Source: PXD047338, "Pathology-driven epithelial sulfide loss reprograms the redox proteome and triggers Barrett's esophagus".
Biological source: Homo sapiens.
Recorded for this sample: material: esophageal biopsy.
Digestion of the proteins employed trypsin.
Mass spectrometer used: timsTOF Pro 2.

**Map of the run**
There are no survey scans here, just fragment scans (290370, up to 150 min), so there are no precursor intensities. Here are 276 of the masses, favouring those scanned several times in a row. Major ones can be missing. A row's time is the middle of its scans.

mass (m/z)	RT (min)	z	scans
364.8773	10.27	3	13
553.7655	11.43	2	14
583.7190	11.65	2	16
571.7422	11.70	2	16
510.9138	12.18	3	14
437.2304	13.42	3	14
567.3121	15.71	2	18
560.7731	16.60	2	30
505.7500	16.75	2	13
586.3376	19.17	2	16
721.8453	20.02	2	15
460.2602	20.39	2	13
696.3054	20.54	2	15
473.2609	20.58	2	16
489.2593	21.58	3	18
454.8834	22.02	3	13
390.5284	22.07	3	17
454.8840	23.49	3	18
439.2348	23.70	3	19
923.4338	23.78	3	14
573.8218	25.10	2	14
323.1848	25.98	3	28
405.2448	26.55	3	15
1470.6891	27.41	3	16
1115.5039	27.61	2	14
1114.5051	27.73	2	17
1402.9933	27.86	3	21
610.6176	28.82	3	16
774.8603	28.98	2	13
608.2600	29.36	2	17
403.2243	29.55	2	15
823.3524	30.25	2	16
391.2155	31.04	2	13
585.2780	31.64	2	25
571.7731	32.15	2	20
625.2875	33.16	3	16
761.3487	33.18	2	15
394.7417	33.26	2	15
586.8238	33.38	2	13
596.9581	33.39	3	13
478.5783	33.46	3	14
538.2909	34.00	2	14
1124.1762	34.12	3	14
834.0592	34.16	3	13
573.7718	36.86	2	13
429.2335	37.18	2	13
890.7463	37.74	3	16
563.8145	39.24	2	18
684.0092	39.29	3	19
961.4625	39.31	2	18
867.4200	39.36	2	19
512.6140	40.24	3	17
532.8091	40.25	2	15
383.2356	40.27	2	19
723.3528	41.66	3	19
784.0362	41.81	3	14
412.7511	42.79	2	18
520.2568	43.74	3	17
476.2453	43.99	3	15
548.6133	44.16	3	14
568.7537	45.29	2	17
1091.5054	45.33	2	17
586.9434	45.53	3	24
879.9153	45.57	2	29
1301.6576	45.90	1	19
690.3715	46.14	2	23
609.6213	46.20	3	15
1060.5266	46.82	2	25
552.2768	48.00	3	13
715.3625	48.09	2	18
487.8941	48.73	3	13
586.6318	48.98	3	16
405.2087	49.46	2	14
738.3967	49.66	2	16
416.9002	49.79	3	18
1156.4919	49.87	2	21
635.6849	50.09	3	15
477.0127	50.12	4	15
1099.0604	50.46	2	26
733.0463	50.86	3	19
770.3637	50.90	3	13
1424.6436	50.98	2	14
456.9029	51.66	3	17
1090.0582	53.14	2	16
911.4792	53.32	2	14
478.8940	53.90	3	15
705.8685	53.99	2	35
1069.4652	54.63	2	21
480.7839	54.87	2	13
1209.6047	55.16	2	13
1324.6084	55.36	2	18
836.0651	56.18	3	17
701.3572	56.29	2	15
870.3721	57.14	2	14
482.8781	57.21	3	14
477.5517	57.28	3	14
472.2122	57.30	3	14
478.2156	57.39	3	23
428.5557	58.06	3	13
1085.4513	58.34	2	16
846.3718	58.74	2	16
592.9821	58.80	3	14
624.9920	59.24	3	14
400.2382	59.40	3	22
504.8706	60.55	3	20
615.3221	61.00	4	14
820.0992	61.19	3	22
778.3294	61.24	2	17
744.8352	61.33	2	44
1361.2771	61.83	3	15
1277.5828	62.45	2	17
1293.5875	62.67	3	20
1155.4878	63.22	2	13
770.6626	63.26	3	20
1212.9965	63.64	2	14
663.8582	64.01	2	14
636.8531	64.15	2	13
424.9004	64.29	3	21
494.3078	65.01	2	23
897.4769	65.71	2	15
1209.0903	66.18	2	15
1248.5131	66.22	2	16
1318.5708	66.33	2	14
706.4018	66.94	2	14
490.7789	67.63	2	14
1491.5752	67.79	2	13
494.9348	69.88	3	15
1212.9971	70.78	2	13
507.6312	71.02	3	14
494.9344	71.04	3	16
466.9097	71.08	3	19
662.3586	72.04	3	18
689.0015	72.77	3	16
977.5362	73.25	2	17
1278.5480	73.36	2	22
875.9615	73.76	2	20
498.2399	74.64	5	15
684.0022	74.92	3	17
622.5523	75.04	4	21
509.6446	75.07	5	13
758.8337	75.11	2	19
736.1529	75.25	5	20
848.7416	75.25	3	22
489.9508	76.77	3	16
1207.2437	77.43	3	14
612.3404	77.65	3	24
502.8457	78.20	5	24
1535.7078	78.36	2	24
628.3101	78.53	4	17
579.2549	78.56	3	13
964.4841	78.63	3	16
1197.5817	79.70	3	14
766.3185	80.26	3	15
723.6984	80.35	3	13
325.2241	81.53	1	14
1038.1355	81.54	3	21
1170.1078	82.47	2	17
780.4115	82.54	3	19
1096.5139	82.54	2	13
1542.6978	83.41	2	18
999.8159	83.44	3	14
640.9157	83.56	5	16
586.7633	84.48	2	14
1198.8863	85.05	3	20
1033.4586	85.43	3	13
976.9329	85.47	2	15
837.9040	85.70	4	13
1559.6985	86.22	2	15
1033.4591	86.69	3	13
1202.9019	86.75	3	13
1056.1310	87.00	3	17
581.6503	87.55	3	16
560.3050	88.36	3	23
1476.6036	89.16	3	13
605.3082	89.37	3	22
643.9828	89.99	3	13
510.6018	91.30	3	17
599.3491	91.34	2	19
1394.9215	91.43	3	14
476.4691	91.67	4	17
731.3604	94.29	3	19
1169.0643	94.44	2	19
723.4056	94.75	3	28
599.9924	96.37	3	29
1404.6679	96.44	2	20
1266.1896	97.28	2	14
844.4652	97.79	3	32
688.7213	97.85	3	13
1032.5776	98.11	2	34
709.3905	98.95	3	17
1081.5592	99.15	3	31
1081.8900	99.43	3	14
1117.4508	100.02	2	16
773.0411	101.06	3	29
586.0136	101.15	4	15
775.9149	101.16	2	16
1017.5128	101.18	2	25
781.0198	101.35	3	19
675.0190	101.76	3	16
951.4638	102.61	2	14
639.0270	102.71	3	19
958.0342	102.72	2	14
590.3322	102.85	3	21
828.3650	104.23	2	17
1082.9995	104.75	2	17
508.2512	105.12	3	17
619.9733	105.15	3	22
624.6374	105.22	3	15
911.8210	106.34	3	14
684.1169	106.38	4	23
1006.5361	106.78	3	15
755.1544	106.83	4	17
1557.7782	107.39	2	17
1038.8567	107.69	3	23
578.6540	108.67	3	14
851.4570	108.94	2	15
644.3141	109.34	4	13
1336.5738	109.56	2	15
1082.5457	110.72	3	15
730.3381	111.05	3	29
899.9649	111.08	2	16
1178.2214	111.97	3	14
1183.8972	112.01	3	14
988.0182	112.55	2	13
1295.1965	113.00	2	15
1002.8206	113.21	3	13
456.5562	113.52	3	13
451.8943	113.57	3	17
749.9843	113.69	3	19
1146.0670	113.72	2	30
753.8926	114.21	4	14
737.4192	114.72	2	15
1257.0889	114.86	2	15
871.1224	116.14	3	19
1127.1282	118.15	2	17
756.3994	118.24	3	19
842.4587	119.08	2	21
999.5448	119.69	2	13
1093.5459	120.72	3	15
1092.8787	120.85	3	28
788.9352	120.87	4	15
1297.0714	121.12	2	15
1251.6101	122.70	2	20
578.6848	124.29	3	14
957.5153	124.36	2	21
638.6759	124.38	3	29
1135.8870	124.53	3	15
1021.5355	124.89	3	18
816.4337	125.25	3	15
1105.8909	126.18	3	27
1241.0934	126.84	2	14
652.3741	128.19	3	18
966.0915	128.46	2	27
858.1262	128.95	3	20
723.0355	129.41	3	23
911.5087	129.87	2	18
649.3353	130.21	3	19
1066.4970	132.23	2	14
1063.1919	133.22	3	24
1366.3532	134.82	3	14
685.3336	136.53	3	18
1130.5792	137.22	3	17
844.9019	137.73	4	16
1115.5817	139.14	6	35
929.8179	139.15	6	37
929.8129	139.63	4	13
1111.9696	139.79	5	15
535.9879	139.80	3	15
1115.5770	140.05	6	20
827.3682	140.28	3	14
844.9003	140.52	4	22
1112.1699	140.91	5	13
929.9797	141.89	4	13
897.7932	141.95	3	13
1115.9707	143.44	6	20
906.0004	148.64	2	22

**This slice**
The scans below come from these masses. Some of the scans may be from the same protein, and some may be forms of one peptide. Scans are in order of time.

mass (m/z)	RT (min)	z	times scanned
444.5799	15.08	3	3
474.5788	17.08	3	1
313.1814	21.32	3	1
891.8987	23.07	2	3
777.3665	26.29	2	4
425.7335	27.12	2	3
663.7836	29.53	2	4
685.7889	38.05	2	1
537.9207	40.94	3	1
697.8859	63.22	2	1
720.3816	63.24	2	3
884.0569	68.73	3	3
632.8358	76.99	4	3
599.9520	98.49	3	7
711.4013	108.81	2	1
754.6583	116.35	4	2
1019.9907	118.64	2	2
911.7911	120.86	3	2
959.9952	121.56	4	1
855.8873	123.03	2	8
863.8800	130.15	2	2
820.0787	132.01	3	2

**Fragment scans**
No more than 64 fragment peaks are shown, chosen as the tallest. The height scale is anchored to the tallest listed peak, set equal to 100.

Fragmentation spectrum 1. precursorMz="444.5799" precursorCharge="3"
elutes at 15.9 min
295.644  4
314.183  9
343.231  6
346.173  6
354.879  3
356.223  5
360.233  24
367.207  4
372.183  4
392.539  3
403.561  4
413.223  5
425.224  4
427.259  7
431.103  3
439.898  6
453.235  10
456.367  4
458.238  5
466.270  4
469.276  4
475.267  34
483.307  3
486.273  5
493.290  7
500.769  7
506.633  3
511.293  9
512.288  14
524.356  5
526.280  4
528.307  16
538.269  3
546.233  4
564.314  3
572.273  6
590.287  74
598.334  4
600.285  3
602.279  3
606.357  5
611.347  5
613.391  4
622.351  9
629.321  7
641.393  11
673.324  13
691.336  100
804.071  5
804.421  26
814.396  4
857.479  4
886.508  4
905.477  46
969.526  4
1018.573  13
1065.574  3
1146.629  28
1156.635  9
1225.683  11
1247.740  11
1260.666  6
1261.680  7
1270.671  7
Fragment annotation: -
Call: unassigned

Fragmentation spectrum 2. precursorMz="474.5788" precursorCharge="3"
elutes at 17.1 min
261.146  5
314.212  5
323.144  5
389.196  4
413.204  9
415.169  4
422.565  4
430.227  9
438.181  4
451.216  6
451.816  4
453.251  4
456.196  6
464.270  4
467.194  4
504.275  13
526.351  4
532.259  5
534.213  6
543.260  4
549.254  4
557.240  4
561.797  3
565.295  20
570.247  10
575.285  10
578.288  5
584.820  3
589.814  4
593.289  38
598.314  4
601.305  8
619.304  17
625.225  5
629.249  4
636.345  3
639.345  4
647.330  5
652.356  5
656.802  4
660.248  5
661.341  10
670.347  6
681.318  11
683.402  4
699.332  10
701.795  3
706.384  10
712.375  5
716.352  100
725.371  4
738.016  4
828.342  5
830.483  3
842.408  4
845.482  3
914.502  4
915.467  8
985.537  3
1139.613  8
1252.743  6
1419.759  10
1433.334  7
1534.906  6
Fragment annotation: 716.352 is y6+, 593.289 is b5+, 565.295 is a5+, 619.304 is y5+, 504.275 is y4+, 706.384 is b6+, 575.285 is b5-H2O+, 570.247 is int PDDKN, 699.332 is y6-NH3+, 430.227 is b4+, 413.204 is b4-NH3+, 451.216 is b8-NH3++
Call: KTEAYLPDDKNK - confident
Source protein: Protein transport protein Sec16A (SEC16A, O15027)

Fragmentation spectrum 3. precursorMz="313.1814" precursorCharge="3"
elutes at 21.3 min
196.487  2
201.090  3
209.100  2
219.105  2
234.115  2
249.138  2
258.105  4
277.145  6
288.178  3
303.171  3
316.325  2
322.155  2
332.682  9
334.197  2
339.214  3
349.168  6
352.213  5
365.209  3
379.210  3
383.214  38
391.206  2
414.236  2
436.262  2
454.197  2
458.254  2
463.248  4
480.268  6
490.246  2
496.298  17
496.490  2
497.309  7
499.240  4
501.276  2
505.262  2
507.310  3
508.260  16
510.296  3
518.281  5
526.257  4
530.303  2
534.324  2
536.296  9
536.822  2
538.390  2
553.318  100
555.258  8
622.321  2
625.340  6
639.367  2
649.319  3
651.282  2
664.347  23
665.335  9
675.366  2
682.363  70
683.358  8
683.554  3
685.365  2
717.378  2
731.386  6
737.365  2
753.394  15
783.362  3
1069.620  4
Fragment annotation: 553.318 is y5+, 682.363 is y6+, 383.214 is y3+, 664.347 is y6-H2O+, 496.298 is y4+, 753.394 is y7+, 536.296 is y5-NH3+, 332.682 is y6-H2O++, 665.335 is y6-NH3+, 379.210 is int GLAH
Call: LAAEGLAHR - fairly confident
Source protein: Protein FAM25A (FAM25A, B3EWG3)

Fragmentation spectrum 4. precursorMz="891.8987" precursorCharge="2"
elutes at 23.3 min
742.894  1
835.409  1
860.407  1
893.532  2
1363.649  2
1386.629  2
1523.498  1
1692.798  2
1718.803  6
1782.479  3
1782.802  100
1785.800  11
Fragment annotation: 1782.802 is precursor+
Call: LQDEIQNM[Dioxidation]KEEM[Oxidation]AR - doubtful
Source protein: Vimentin (VIM, P08670), if the peptide is right

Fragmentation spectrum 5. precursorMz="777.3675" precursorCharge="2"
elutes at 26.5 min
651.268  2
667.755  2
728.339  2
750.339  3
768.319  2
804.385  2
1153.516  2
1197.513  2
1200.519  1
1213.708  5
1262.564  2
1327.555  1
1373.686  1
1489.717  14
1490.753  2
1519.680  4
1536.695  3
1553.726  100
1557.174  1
Fragment annotation: 1553.726 is precursor+, 750.339 is y6+, 651.268 is y5+, 1262.564 is y11-CH4SO+, 804.385 is b7+, 1197.513 is y10+
Call: VKEGM[Dioxidation]NIVEAM[Oxidation]ER - tentative
Source protein: Peptidyl-prolyl cis-trans isomerase A (PPIA, P62937), if the peptide is right

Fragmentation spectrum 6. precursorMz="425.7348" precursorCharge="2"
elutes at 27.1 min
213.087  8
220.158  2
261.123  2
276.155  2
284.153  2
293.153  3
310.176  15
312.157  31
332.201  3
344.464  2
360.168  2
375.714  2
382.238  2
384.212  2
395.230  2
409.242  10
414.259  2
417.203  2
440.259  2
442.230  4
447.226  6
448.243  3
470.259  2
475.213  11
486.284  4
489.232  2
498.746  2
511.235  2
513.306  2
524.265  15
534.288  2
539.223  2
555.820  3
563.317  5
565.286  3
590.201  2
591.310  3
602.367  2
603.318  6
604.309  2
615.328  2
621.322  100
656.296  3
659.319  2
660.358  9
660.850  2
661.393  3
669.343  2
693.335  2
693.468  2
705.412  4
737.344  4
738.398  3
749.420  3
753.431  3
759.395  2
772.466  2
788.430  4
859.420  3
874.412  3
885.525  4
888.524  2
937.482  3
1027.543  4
Fragment annotation: 621.322 is y5+, 312.157 is int PDV, 310.176 is y2+, 524.265 is y4+, 409.242 is y3+, 213.087 is int PD, 603.318 is y5-H2O+, 442.230 is b4+, 293.153 is y2-NH3+, 749.420 is y6+
Call: TKPDVYK - confident
Source protein: Nascent polypeptide-associated complex subunit alpha (NACA, Q13765) (or a close relative)

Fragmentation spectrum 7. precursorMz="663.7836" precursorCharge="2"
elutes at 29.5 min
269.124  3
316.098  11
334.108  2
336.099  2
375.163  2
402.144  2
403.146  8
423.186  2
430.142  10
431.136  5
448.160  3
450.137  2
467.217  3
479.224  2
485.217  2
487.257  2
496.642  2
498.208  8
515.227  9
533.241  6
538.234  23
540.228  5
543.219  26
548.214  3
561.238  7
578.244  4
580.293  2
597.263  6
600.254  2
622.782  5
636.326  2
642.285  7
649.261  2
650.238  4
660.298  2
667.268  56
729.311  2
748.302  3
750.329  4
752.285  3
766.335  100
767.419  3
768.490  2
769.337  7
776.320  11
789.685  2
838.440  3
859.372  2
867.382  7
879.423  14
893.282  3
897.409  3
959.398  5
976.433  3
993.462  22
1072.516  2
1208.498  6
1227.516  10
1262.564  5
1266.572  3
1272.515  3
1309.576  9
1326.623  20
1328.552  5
Fragment annotation: 766.335 is y6+, 667.268 is y5+, 543.219 is b5-H2O+, 538.234 is y4+, 993.462 is y8+, 879.423 is y7+, 316.098 is b3-H2O+, 430.142 is b4-H2O+, 642.285 is b6-H2O+, 561.238 is b5+, 533.241 is a5+, 650.238 is y5-NH3+, 976.433 is y8-NH3+, 334.108 is b3+, 649.261 is y5-H2O+, 660.298 is b6+, 375.163 is y6-NH3++
Call: EGM[Oxidation]NIVEAM[Dioxidation]ER - fairly confident
Source protein: Peptidyl-prolyl cis-trans isomerase A (PPIA, P62937)

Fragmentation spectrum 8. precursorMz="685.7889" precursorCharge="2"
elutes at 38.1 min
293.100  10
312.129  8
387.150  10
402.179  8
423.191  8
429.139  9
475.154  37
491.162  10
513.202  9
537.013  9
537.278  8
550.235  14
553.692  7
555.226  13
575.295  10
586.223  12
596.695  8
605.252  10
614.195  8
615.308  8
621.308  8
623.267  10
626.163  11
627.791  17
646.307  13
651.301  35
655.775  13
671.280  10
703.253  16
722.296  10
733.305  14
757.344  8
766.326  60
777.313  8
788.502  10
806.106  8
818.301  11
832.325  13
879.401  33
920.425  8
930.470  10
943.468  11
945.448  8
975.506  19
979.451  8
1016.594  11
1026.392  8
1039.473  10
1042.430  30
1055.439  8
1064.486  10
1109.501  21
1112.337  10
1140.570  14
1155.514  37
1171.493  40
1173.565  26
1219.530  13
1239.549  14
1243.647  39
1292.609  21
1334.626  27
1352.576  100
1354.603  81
Fragment annotation: 766.326 is y6+, 1171.493 is y9+, 475.154 is b4-NH3+, 651.301 is y5+, 879.401 is y7+, 1042.430 is y8+, 703.253 is b6-NH3+, 818.301 is b7-NH3+, 605.252 is b5+, 513.202 is y8-NH3++, 423.191 is y3+
Call: QAEM[Dioxidation]LDDLM[Oxidation]EK - fairly confident
Source protein: Adenylate kinase 2, mitochondrial (AK2, P54819)

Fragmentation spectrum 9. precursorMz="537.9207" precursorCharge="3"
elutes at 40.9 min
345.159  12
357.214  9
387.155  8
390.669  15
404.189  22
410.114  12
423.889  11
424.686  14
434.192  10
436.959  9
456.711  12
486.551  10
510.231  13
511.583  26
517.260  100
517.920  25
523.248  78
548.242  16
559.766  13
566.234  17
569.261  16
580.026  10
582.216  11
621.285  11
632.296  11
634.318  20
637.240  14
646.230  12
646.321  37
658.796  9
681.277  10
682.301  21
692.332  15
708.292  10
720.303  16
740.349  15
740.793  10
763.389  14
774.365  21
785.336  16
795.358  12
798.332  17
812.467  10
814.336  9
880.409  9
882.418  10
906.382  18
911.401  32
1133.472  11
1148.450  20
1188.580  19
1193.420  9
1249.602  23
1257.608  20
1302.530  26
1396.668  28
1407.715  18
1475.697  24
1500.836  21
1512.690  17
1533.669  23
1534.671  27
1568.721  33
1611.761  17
Fragment annotation: 646.321 is y5+, 1396.668 is y11+, 1249.602 is y10-H2O+, 404.189 is y3+, 774.365 is y6+, 634.318 is y10++, 1611.761 is precursor+, 548.242 is b9++, 708.292 is b6-NH3+, 387.155 is y3-NH3+
Call: TNEKVELQELNDR plus an aluminium ion in place of three protons (+23.958 Da), site not determined - fairly confident
Source protein: Vimentin (VIM, P08670) (or a close relative)

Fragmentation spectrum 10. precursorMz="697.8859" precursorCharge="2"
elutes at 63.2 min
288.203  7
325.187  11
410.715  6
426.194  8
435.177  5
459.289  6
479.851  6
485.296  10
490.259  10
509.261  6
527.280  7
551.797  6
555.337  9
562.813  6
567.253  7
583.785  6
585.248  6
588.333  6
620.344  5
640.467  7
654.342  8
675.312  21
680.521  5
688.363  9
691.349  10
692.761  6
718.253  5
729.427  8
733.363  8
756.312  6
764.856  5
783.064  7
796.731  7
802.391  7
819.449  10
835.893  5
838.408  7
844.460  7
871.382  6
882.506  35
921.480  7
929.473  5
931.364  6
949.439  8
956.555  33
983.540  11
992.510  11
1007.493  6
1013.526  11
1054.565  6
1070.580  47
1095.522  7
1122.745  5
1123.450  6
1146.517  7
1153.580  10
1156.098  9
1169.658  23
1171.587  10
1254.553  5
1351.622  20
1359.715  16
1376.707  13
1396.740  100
Fragment annotation: -
Call: no reliable match

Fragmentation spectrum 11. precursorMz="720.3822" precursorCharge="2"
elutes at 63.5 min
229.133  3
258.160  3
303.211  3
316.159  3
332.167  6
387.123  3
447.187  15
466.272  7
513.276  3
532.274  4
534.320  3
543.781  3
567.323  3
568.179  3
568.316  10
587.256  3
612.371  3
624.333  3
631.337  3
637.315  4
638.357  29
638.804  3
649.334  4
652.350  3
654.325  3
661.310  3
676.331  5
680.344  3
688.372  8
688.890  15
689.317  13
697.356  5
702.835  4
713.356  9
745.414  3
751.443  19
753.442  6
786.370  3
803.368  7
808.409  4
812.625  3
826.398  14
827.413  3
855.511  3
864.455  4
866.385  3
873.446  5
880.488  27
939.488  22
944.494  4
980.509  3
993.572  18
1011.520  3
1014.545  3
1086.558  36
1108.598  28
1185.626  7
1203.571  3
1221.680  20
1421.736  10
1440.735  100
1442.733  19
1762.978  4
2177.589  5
Fragment annotation: 638.357 is y5+, 1108.598 is y9+, 880.488 is y7+, 1221.680 is y10+, 751.443 is y6+, 993.572 is y8+, 447.187 is b4+, 689.317 is b6+, 466.272 is y3+, 332.167 is b3+, 873.446 is b8+, 567.323 is y4+, 303.211 is y2+, 638.804 is b11-NH3++
Call: M[Oxidation]ALDIEIATYRK - confident
Source protein: Vimentin (VIM, P08670) (or a close relative)

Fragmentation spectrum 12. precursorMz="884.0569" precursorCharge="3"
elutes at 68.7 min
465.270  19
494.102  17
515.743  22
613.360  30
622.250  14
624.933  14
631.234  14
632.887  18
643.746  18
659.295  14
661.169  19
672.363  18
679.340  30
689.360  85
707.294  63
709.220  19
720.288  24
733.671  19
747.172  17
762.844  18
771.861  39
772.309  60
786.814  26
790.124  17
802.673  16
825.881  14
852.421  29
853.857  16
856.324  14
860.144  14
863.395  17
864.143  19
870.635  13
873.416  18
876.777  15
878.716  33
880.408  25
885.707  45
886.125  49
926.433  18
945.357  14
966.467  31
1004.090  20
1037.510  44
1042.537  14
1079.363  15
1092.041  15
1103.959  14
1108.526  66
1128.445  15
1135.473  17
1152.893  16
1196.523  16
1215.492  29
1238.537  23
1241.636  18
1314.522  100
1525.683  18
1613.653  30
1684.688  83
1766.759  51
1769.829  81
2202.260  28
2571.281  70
Fragment annotation: 1314.522 is b10+, 689.360 is y6+, 1684.688 is b14+, 1108.526 is y10+, 707.294 is b11++, 1037.510 is y9+, 966.467 is y8+, 1613.653 is b13+, 852.421 is y7+, 1238.537 is b21++, 1079.363 is b8-NH3+, 825.881 is y15-H2O++, 622.250 is b9++
Call: QM[Oxidation]REM[Dioxidation]EENFAVEAANYQDTIGR - doubtful
Source protein: Vimentin (VIM, P08670), if the peptide is right

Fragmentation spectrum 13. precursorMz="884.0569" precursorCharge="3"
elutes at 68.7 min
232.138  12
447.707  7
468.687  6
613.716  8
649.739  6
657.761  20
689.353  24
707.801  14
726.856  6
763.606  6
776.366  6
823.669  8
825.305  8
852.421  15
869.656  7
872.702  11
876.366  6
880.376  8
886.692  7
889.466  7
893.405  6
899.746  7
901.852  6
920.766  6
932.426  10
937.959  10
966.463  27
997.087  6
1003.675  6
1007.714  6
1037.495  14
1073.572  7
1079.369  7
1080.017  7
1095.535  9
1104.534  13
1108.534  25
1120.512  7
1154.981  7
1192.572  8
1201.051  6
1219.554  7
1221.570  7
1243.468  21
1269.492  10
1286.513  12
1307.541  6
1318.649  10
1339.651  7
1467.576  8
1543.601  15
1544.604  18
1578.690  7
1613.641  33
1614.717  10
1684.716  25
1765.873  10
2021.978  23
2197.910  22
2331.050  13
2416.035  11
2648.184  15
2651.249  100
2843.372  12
Fragment annotation: 1613.641 is b13+, 966.463 is y8+, 1684.716 is b14+, 1108.534 is y10+, 689.353 is y6+, 1243.468 is b9+, 657.761 is b10++, 852.421 is y7+, 1037.495 is y9+, 232.138 is y2+, 1318.649 is y12-H2O+, 613.716 is b9-NH3++, 1079.369 is b8-NH3+, 1219.554 is y11-H2O+
Call: QM[Dioxidation]REM[Oxidation]EENFAVEAANYQDTIGR - doubtful
Source protein: Vimentin (VIM, P08670), if the peptide is right

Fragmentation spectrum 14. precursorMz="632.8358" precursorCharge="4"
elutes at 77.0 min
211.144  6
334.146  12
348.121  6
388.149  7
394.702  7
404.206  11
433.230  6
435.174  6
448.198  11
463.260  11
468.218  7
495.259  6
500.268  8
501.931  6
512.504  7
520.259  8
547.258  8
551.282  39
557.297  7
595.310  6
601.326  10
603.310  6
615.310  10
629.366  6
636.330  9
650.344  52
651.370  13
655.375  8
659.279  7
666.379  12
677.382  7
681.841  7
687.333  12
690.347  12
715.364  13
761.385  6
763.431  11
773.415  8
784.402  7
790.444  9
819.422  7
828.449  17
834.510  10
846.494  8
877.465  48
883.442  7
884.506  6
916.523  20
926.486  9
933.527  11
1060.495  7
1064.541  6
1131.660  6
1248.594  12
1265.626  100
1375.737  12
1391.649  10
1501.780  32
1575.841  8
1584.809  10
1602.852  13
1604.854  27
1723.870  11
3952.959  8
Fragment annotation: 650.344 is y6+, 551.282 is y5+, 1501.780 is b14+, 916.523 is b8+, 1602.852 is b15+, 690.347 is y13-H2O++, 763.431 is y7+, 404.206 is y4+, 1584.809 is b15-H2O+, 615.310 is y11++, 926.486 is y8+, 883.442 is b16++, 1131.660 is b10+, 603.310 is int PDVYK
Call: VITKPDVYKSPASDTYIVFGEAK - fairly confident
Source protein: Nascent polypeptide-associated complex subunit alpha (NACA, Q13765)

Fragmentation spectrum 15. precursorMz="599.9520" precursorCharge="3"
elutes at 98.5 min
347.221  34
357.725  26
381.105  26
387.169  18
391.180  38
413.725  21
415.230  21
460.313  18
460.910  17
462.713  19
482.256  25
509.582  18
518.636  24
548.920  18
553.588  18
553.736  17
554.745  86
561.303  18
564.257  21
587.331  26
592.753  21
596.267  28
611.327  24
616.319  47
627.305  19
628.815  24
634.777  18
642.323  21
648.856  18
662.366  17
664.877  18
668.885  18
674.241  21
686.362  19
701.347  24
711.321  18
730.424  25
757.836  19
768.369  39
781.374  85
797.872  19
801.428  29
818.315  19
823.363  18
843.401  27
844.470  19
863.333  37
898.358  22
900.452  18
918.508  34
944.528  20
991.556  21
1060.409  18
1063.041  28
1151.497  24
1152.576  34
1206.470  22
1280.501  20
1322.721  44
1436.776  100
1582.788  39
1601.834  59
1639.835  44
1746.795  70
Fragment annotation: -
Call: unidentified

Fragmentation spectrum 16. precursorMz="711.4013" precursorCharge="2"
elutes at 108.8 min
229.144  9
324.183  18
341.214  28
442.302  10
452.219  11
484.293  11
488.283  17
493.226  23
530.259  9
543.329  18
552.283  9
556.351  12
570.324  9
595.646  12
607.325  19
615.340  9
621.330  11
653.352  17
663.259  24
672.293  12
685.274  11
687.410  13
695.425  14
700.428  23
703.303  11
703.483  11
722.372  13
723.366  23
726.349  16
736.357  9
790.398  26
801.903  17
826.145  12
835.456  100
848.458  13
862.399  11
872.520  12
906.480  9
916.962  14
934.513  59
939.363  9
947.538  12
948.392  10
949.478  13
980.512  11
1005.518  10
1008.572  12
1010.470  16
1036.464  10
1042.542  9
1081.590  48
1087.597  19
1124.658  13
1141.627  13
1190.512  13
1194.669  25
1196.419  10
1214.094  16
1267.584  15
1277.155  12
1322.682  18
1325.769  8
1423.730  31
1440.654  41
Fragment annotation: 835.456 is y7+, 934.513 is y8+, 1081.590 is y9+, 341.214 is b3+, 1194.669 is y10+, 493.226 is y4+, 700.428 is b6+, 488.283 is b4+, 722.372 is y6+, 621.330 is y5+, 442.302 is int VITK, 570.324 is b5-NH3+
Call: NILFVITKPDVY - confident
Source protein: Nascent polypeptide-associated complex subunit alpha (NACA, Q13765) (or a close relative)

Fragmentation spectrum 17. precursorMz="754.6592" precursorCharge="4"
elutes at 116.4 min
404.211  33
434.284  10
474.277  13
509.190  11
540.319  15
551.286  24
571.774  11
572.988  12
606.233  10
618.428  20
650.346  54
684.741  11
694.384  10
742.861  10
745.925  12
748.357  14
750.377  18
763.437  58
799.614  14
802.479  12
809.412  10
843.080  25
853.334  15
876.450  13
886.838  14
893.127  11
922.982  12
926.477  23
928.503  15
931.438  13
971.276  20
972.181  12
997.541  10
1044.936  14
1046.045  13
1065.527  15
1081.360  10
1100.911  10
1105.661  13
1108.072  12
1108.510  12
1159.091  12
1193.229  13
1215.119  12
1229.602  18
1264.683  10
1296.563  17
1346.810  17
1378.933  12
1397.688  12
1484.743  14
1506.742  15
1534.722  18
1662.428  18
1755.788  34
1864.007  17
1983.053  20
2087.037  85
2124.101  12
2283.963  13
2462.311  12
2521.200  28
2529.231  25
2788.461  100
Relative to scan 14, the neutral mass is about 487.29 Da heavier. The peaks in common include scan 14's y4+, y5+, y6+ and y7+.
Fragment annotation: 2788.461 is y25+, 2087.037 is y19+, 763.437 is y7+, 650.346 is y6+, 404.211 is y4+, 551.286 is y5+, 1229.602 is y11+, 928.503 is b17-H2O++, 540.319 is b14+++, 1484.743 is y14+, 1108.072 is y20++, 1397.688 is y13+, 1215.119 is y22++, 1264.683 is y23++, 742.861 is y14++
Call: NILFVITKPDVYKSPASDTYIVFGEAK - fairly confident
Source protein: Nascent polypeptide-associated complex subunit alpha (NACA, Q13765)

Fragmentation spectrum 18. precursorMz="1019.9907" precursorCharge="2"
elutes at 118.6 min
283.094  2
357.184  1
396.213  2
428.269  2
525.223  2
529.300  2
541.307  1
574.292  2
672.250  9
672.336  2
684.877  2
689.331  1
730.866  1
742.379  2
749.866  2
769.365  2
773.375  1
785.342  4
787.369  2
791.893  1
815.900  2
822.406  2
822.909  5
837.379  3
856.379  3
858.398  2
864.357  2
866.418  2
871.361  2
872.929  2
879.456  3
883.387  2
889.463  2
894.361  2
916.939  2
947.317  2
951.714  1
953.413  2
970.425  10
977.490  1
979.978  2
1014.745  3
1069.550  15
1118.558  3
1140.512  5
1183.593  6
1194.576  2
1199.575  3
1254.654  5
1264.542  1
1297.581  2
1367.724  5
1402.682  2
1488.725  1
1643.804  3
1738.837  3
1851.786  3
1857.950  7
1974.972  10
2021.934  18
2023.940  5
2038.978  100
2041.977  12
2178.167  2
Fragment annotation: 2038.978 is precursor+, 1069.550 is b10+, 970.425 is y8+, 672.250 is y5+, 1857.950 is b17+, 1183.593 is b11+, 1367.724 is b13+, 1254.654 is b12+, 785.342 is y6+, 856.379 is y7+, 1643.804 is b15+, 525.223 is y4+, 742.379 is b7+, 822.406 is b15++, 283.094 is y2+, 953.413 is y8-NH3+, 1297.581 is y11+, 541.307 is b5+
Call: ALKNNSNDIVNAIM[Oxidation]ELTM[Dioxidation] - fairly confident
Source protein: Nascent polypeptide-associated complex subunit alpha (NACA, Q13765)

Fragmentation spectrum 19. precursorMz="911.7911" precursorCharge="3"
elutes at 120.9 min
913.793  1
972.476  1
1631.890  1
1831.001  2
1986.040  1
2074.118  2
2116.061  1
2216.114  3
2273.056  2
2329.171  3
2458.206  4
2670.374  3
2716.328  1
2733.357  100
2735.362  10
Fragment annotation: 2733.357 is precursor+, 2458.206 is y23+, 2329.171 is y22+, 2216.114 is y21+, 1986.040 is y19+
Call: M[Oxidation]KEITETVTNTVTNAITHAAESLDK - tentative
Source protein: Protein FAM25A (FAM25A, B3EWG3), if the peptide is right

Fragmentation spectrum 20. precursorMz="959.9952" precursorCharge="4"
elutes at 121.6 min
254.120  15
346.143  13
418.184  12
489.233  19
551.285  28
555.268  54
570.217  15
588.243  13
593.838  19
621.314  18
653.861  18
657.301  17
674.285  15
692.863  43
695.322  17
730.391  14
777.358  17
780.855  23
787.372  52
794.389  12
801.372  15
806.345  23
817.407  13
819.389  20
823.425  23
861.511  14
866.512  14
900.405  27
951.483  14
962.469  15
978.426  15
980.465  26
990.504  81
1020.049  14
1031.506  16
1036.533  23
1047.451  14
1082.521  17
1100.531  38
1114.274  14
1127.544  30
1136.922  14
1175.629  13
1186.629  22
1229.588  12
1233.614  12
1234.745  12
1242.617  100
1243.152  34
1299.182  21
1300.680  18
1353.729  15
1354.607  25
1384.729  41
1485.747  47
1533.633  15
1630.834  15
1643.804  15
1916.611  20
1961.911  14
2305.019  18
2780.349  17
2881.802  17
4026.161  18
Fragment annotation: -
Call: no confident match

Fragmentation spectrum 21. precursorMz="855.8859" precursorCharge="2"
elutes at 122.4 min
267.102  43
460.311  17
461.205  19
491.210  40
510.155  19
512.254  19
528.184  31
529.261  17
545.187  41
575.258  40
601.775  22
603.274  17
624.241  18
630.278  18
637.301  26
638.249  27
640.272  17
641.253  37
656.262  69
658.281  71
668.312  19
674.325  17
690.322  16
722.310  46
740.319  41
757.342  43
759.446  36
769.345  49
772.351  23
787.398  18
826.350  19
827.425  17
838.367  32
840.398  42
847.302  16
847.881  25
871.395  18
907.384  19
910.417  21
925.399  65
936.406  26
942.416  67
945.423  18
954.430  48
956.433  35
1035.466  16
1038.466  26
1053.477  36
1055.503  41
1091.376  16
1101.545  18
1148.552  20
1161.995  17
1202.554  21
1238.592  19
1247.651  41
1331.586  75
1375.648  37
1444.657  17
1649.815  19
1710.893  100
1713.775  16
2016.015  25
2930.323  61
Fragment annotation: 1331.586 is b12+, 658.281 is b6+, 656.262 is y5+, 942.416 is b9+, 925.399 is b9-NH3+, 769.345 is y6+, 954.430 is y8+, 267.102 is y2+, 757.342 is b7+, 840.398 is y7+, 740.319 is b7-NH3+, 545.187 is b5+, 1055.503 is b10+, 491.210 is y4-H2O+, 641.253 is b6-NH3+, 1053.477 is y9+, 638.249 is y5-H2O+, 1038.466 is b10-NH3+, 936.406 is y8-H2O+, 1202.554 is b11+, 1148.552 is y10-H2O+, 461.205 is int AIM[Oxidation]E, 871.395 is b8+, 630.278 is a6+, 1444.657 is b13+, 640.272 is b6-H2O+, 1035.466 is y9-H2O+
Call: NNSNDIVNAIM[Oxidation]ELTM[Oxidation] - confident
Source protein: Nascent polypeptide-associated complex subunit alpha (NACA, Q13765)

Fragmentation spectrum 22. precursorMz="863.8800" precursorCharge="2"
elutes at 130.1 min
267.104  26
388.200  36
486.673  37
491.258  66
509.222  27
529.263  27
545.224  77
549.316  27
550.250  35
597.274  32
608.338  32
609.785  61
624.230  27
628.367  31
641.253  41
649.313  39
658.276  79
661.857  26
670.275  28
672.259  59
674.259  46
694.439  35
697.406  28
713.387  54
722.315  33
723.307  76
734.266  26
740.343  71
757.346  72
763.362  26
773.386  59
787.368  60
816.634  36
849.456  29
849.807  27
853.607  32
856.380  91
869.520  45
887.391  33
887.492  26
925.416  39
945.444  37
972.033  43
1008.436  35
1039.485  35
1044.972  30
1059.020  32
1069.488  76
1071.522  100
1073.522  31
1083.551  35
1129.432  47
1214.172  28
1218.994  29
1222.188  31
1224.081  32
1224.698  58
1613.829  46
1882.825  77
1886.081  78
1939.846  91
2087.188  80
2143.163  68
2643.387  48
Fragment annotation: 856.380 is y7+, 658.276 is b6+, 1069.488 is y9+, 757.346 is b7+, 672.259 is y5+, 641.253 is b6-NH3+, 925.416 is b9-NH3+, 509.222 is y4+, 267.104 is y2+
Call: NNSNDIVNAIM[Dioxidation]ELTM[Oxidation] - tentative
Source protein: Nascent polypeptide-associated complex subunit alpha (NACA, Q13765), if the peptide is right

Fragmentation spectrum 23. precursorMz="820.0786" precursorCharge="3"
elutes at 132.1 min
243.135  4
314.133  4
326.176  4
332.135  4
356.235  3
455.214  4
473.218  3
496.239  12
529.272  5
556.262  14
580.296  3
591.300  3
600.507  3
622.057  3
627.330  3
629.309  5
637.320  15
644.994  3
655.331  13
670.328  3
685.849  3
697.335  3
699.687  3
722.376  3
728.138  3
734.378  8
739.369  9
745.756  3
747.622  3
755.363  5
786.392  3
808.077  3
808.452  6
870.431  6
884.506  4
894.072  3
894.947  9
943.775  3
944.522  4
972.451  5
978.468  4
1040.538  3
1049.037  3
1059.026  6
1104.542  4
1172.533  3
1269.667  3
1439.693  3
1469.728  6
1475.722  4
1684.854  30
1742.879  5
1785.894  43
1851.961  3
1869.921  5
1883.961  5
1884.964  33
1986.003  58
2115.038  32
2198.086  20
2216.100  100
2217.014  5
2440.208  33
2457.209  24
Fragment annotation: 2216.100 is y21+, 1986.003 is y19+, 1785.894 is y17+, 1884.964 is y18+, 2115.038 is y20+, 1684.854 is y16+, 2198.086 is y21-H2O+, 556.262 is b5-H2O+, 655.331 is b6-H2O+, 739.369 is y21+++, 870.431 is y8+, 1469.728 is b14-H2O+, 972.451 is b9-NH3+, 455.214 is b4-H2O+, 243.135 is b2+, 326.176 is b3-H2O+, 685.849 is y13++, 591.300 is y5+, 473.218 is b4+, 1269.667 is y12+, 1049.037 is y20-H2O++
Call: EITETVTNTVTNAITHAAESLDK - fairly confident
Source protein: Protein FAM25A (FAM25A, B3EWG3)

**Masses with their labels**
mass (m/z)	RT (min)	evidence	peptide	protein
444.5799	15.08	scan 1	unlabelled	-
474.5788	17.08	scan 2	KTEAYLPDDKNK	SEC16A
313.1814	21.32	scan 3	LAAEGLAHR	FAM25A
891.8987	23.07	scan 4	LQDEIQNM[Dioxidation]KEEM[Oxidation]AR (only a guess)	VIM, if the peptide is right
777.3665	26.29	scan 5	VKEGM[Dioxidation]NIVEAM[Oxidation]ER (only a guess)	PPIA, if the peptide is right
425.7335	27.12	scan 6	TKPDVYK	NACA (or a close relative)
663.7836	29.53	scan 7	EGM[Oxidation]NIVEAM[Dioxidation]ER	PPIA
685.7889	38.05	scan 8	QAEM[Dioxidation]LDDLM[Oxidation]EK	AK2
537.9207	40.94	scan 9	TNEKVELQELNDR and an aluminium ion in place of three protons (+23.958 Da), position not fixed by the fragments	VIM (or a close relative)
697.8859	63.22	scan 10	unlabelled	-
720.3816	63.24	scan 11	M[Oxidation]ALDIEIATYRK	VIM (or a close relative)
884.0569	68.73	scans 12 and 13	QM[Oxidation]REM[Dioxidation]EENFAVEAANYQDTIGR (only a guess)	VIM, if the peptide is right
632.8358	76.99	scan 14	VITKPDVYKSPASDTYIVFGEAK	NACA
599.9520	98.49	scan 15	unlabelled	-
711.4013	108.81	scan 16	NILFVITKPDVY	NACA (or a close relative)
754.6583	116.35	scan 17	NILFVITKPDVYKSPASDTYIVFGEAK	NACA
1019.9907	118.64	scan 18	ALKNNSNDIVNAIM[Oxidation]ELTM[Dioxidation]	NACA
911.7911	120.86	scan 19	M[Oxidation]KEITETVTNTVTNAITHAAESLDK (uncertain)	FAM25A, if the peptide is right
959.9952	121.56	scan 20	unlabelled	-
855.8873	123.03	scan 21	NNSNDIVNAIM[Oxidation]ELTM[Oxidation]	NACA
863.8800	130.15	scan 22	NNSNDIVNAIM[Dioxidation]ELTM[Oxidation] (only a guess)	NACA, if the peptide is right
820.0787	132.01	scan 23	EITETVTNTVTNAITHAAESLDK	FAM25A

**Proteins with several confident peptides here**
- Scans 3 and 23: 2 peptides of Protein FAM25A (FAM25A, B3EWG3). These scans cover residues 8-16 and 64-86 of its 89 residues. Scan 19 may belong here too.
- Scans 6, 14, 16, 17, 18 and 21: 6 peptides of Nascent polypeptide-associated complex subunit alpha (NACA, Q13765). These scans cover residues 101-127 and 198-215 of its 215 residues. 2 of the peptides could also come from a close relative. Scan 22 may belong here too.
- Scans 9 and 11: 2 peptides of Vimentin (VIM, P08670). These scans cover residues 101-113 and 391-402 of its 466 residues. Each could also come from a close relative. Scans 4, 12 and 13 may belong here too.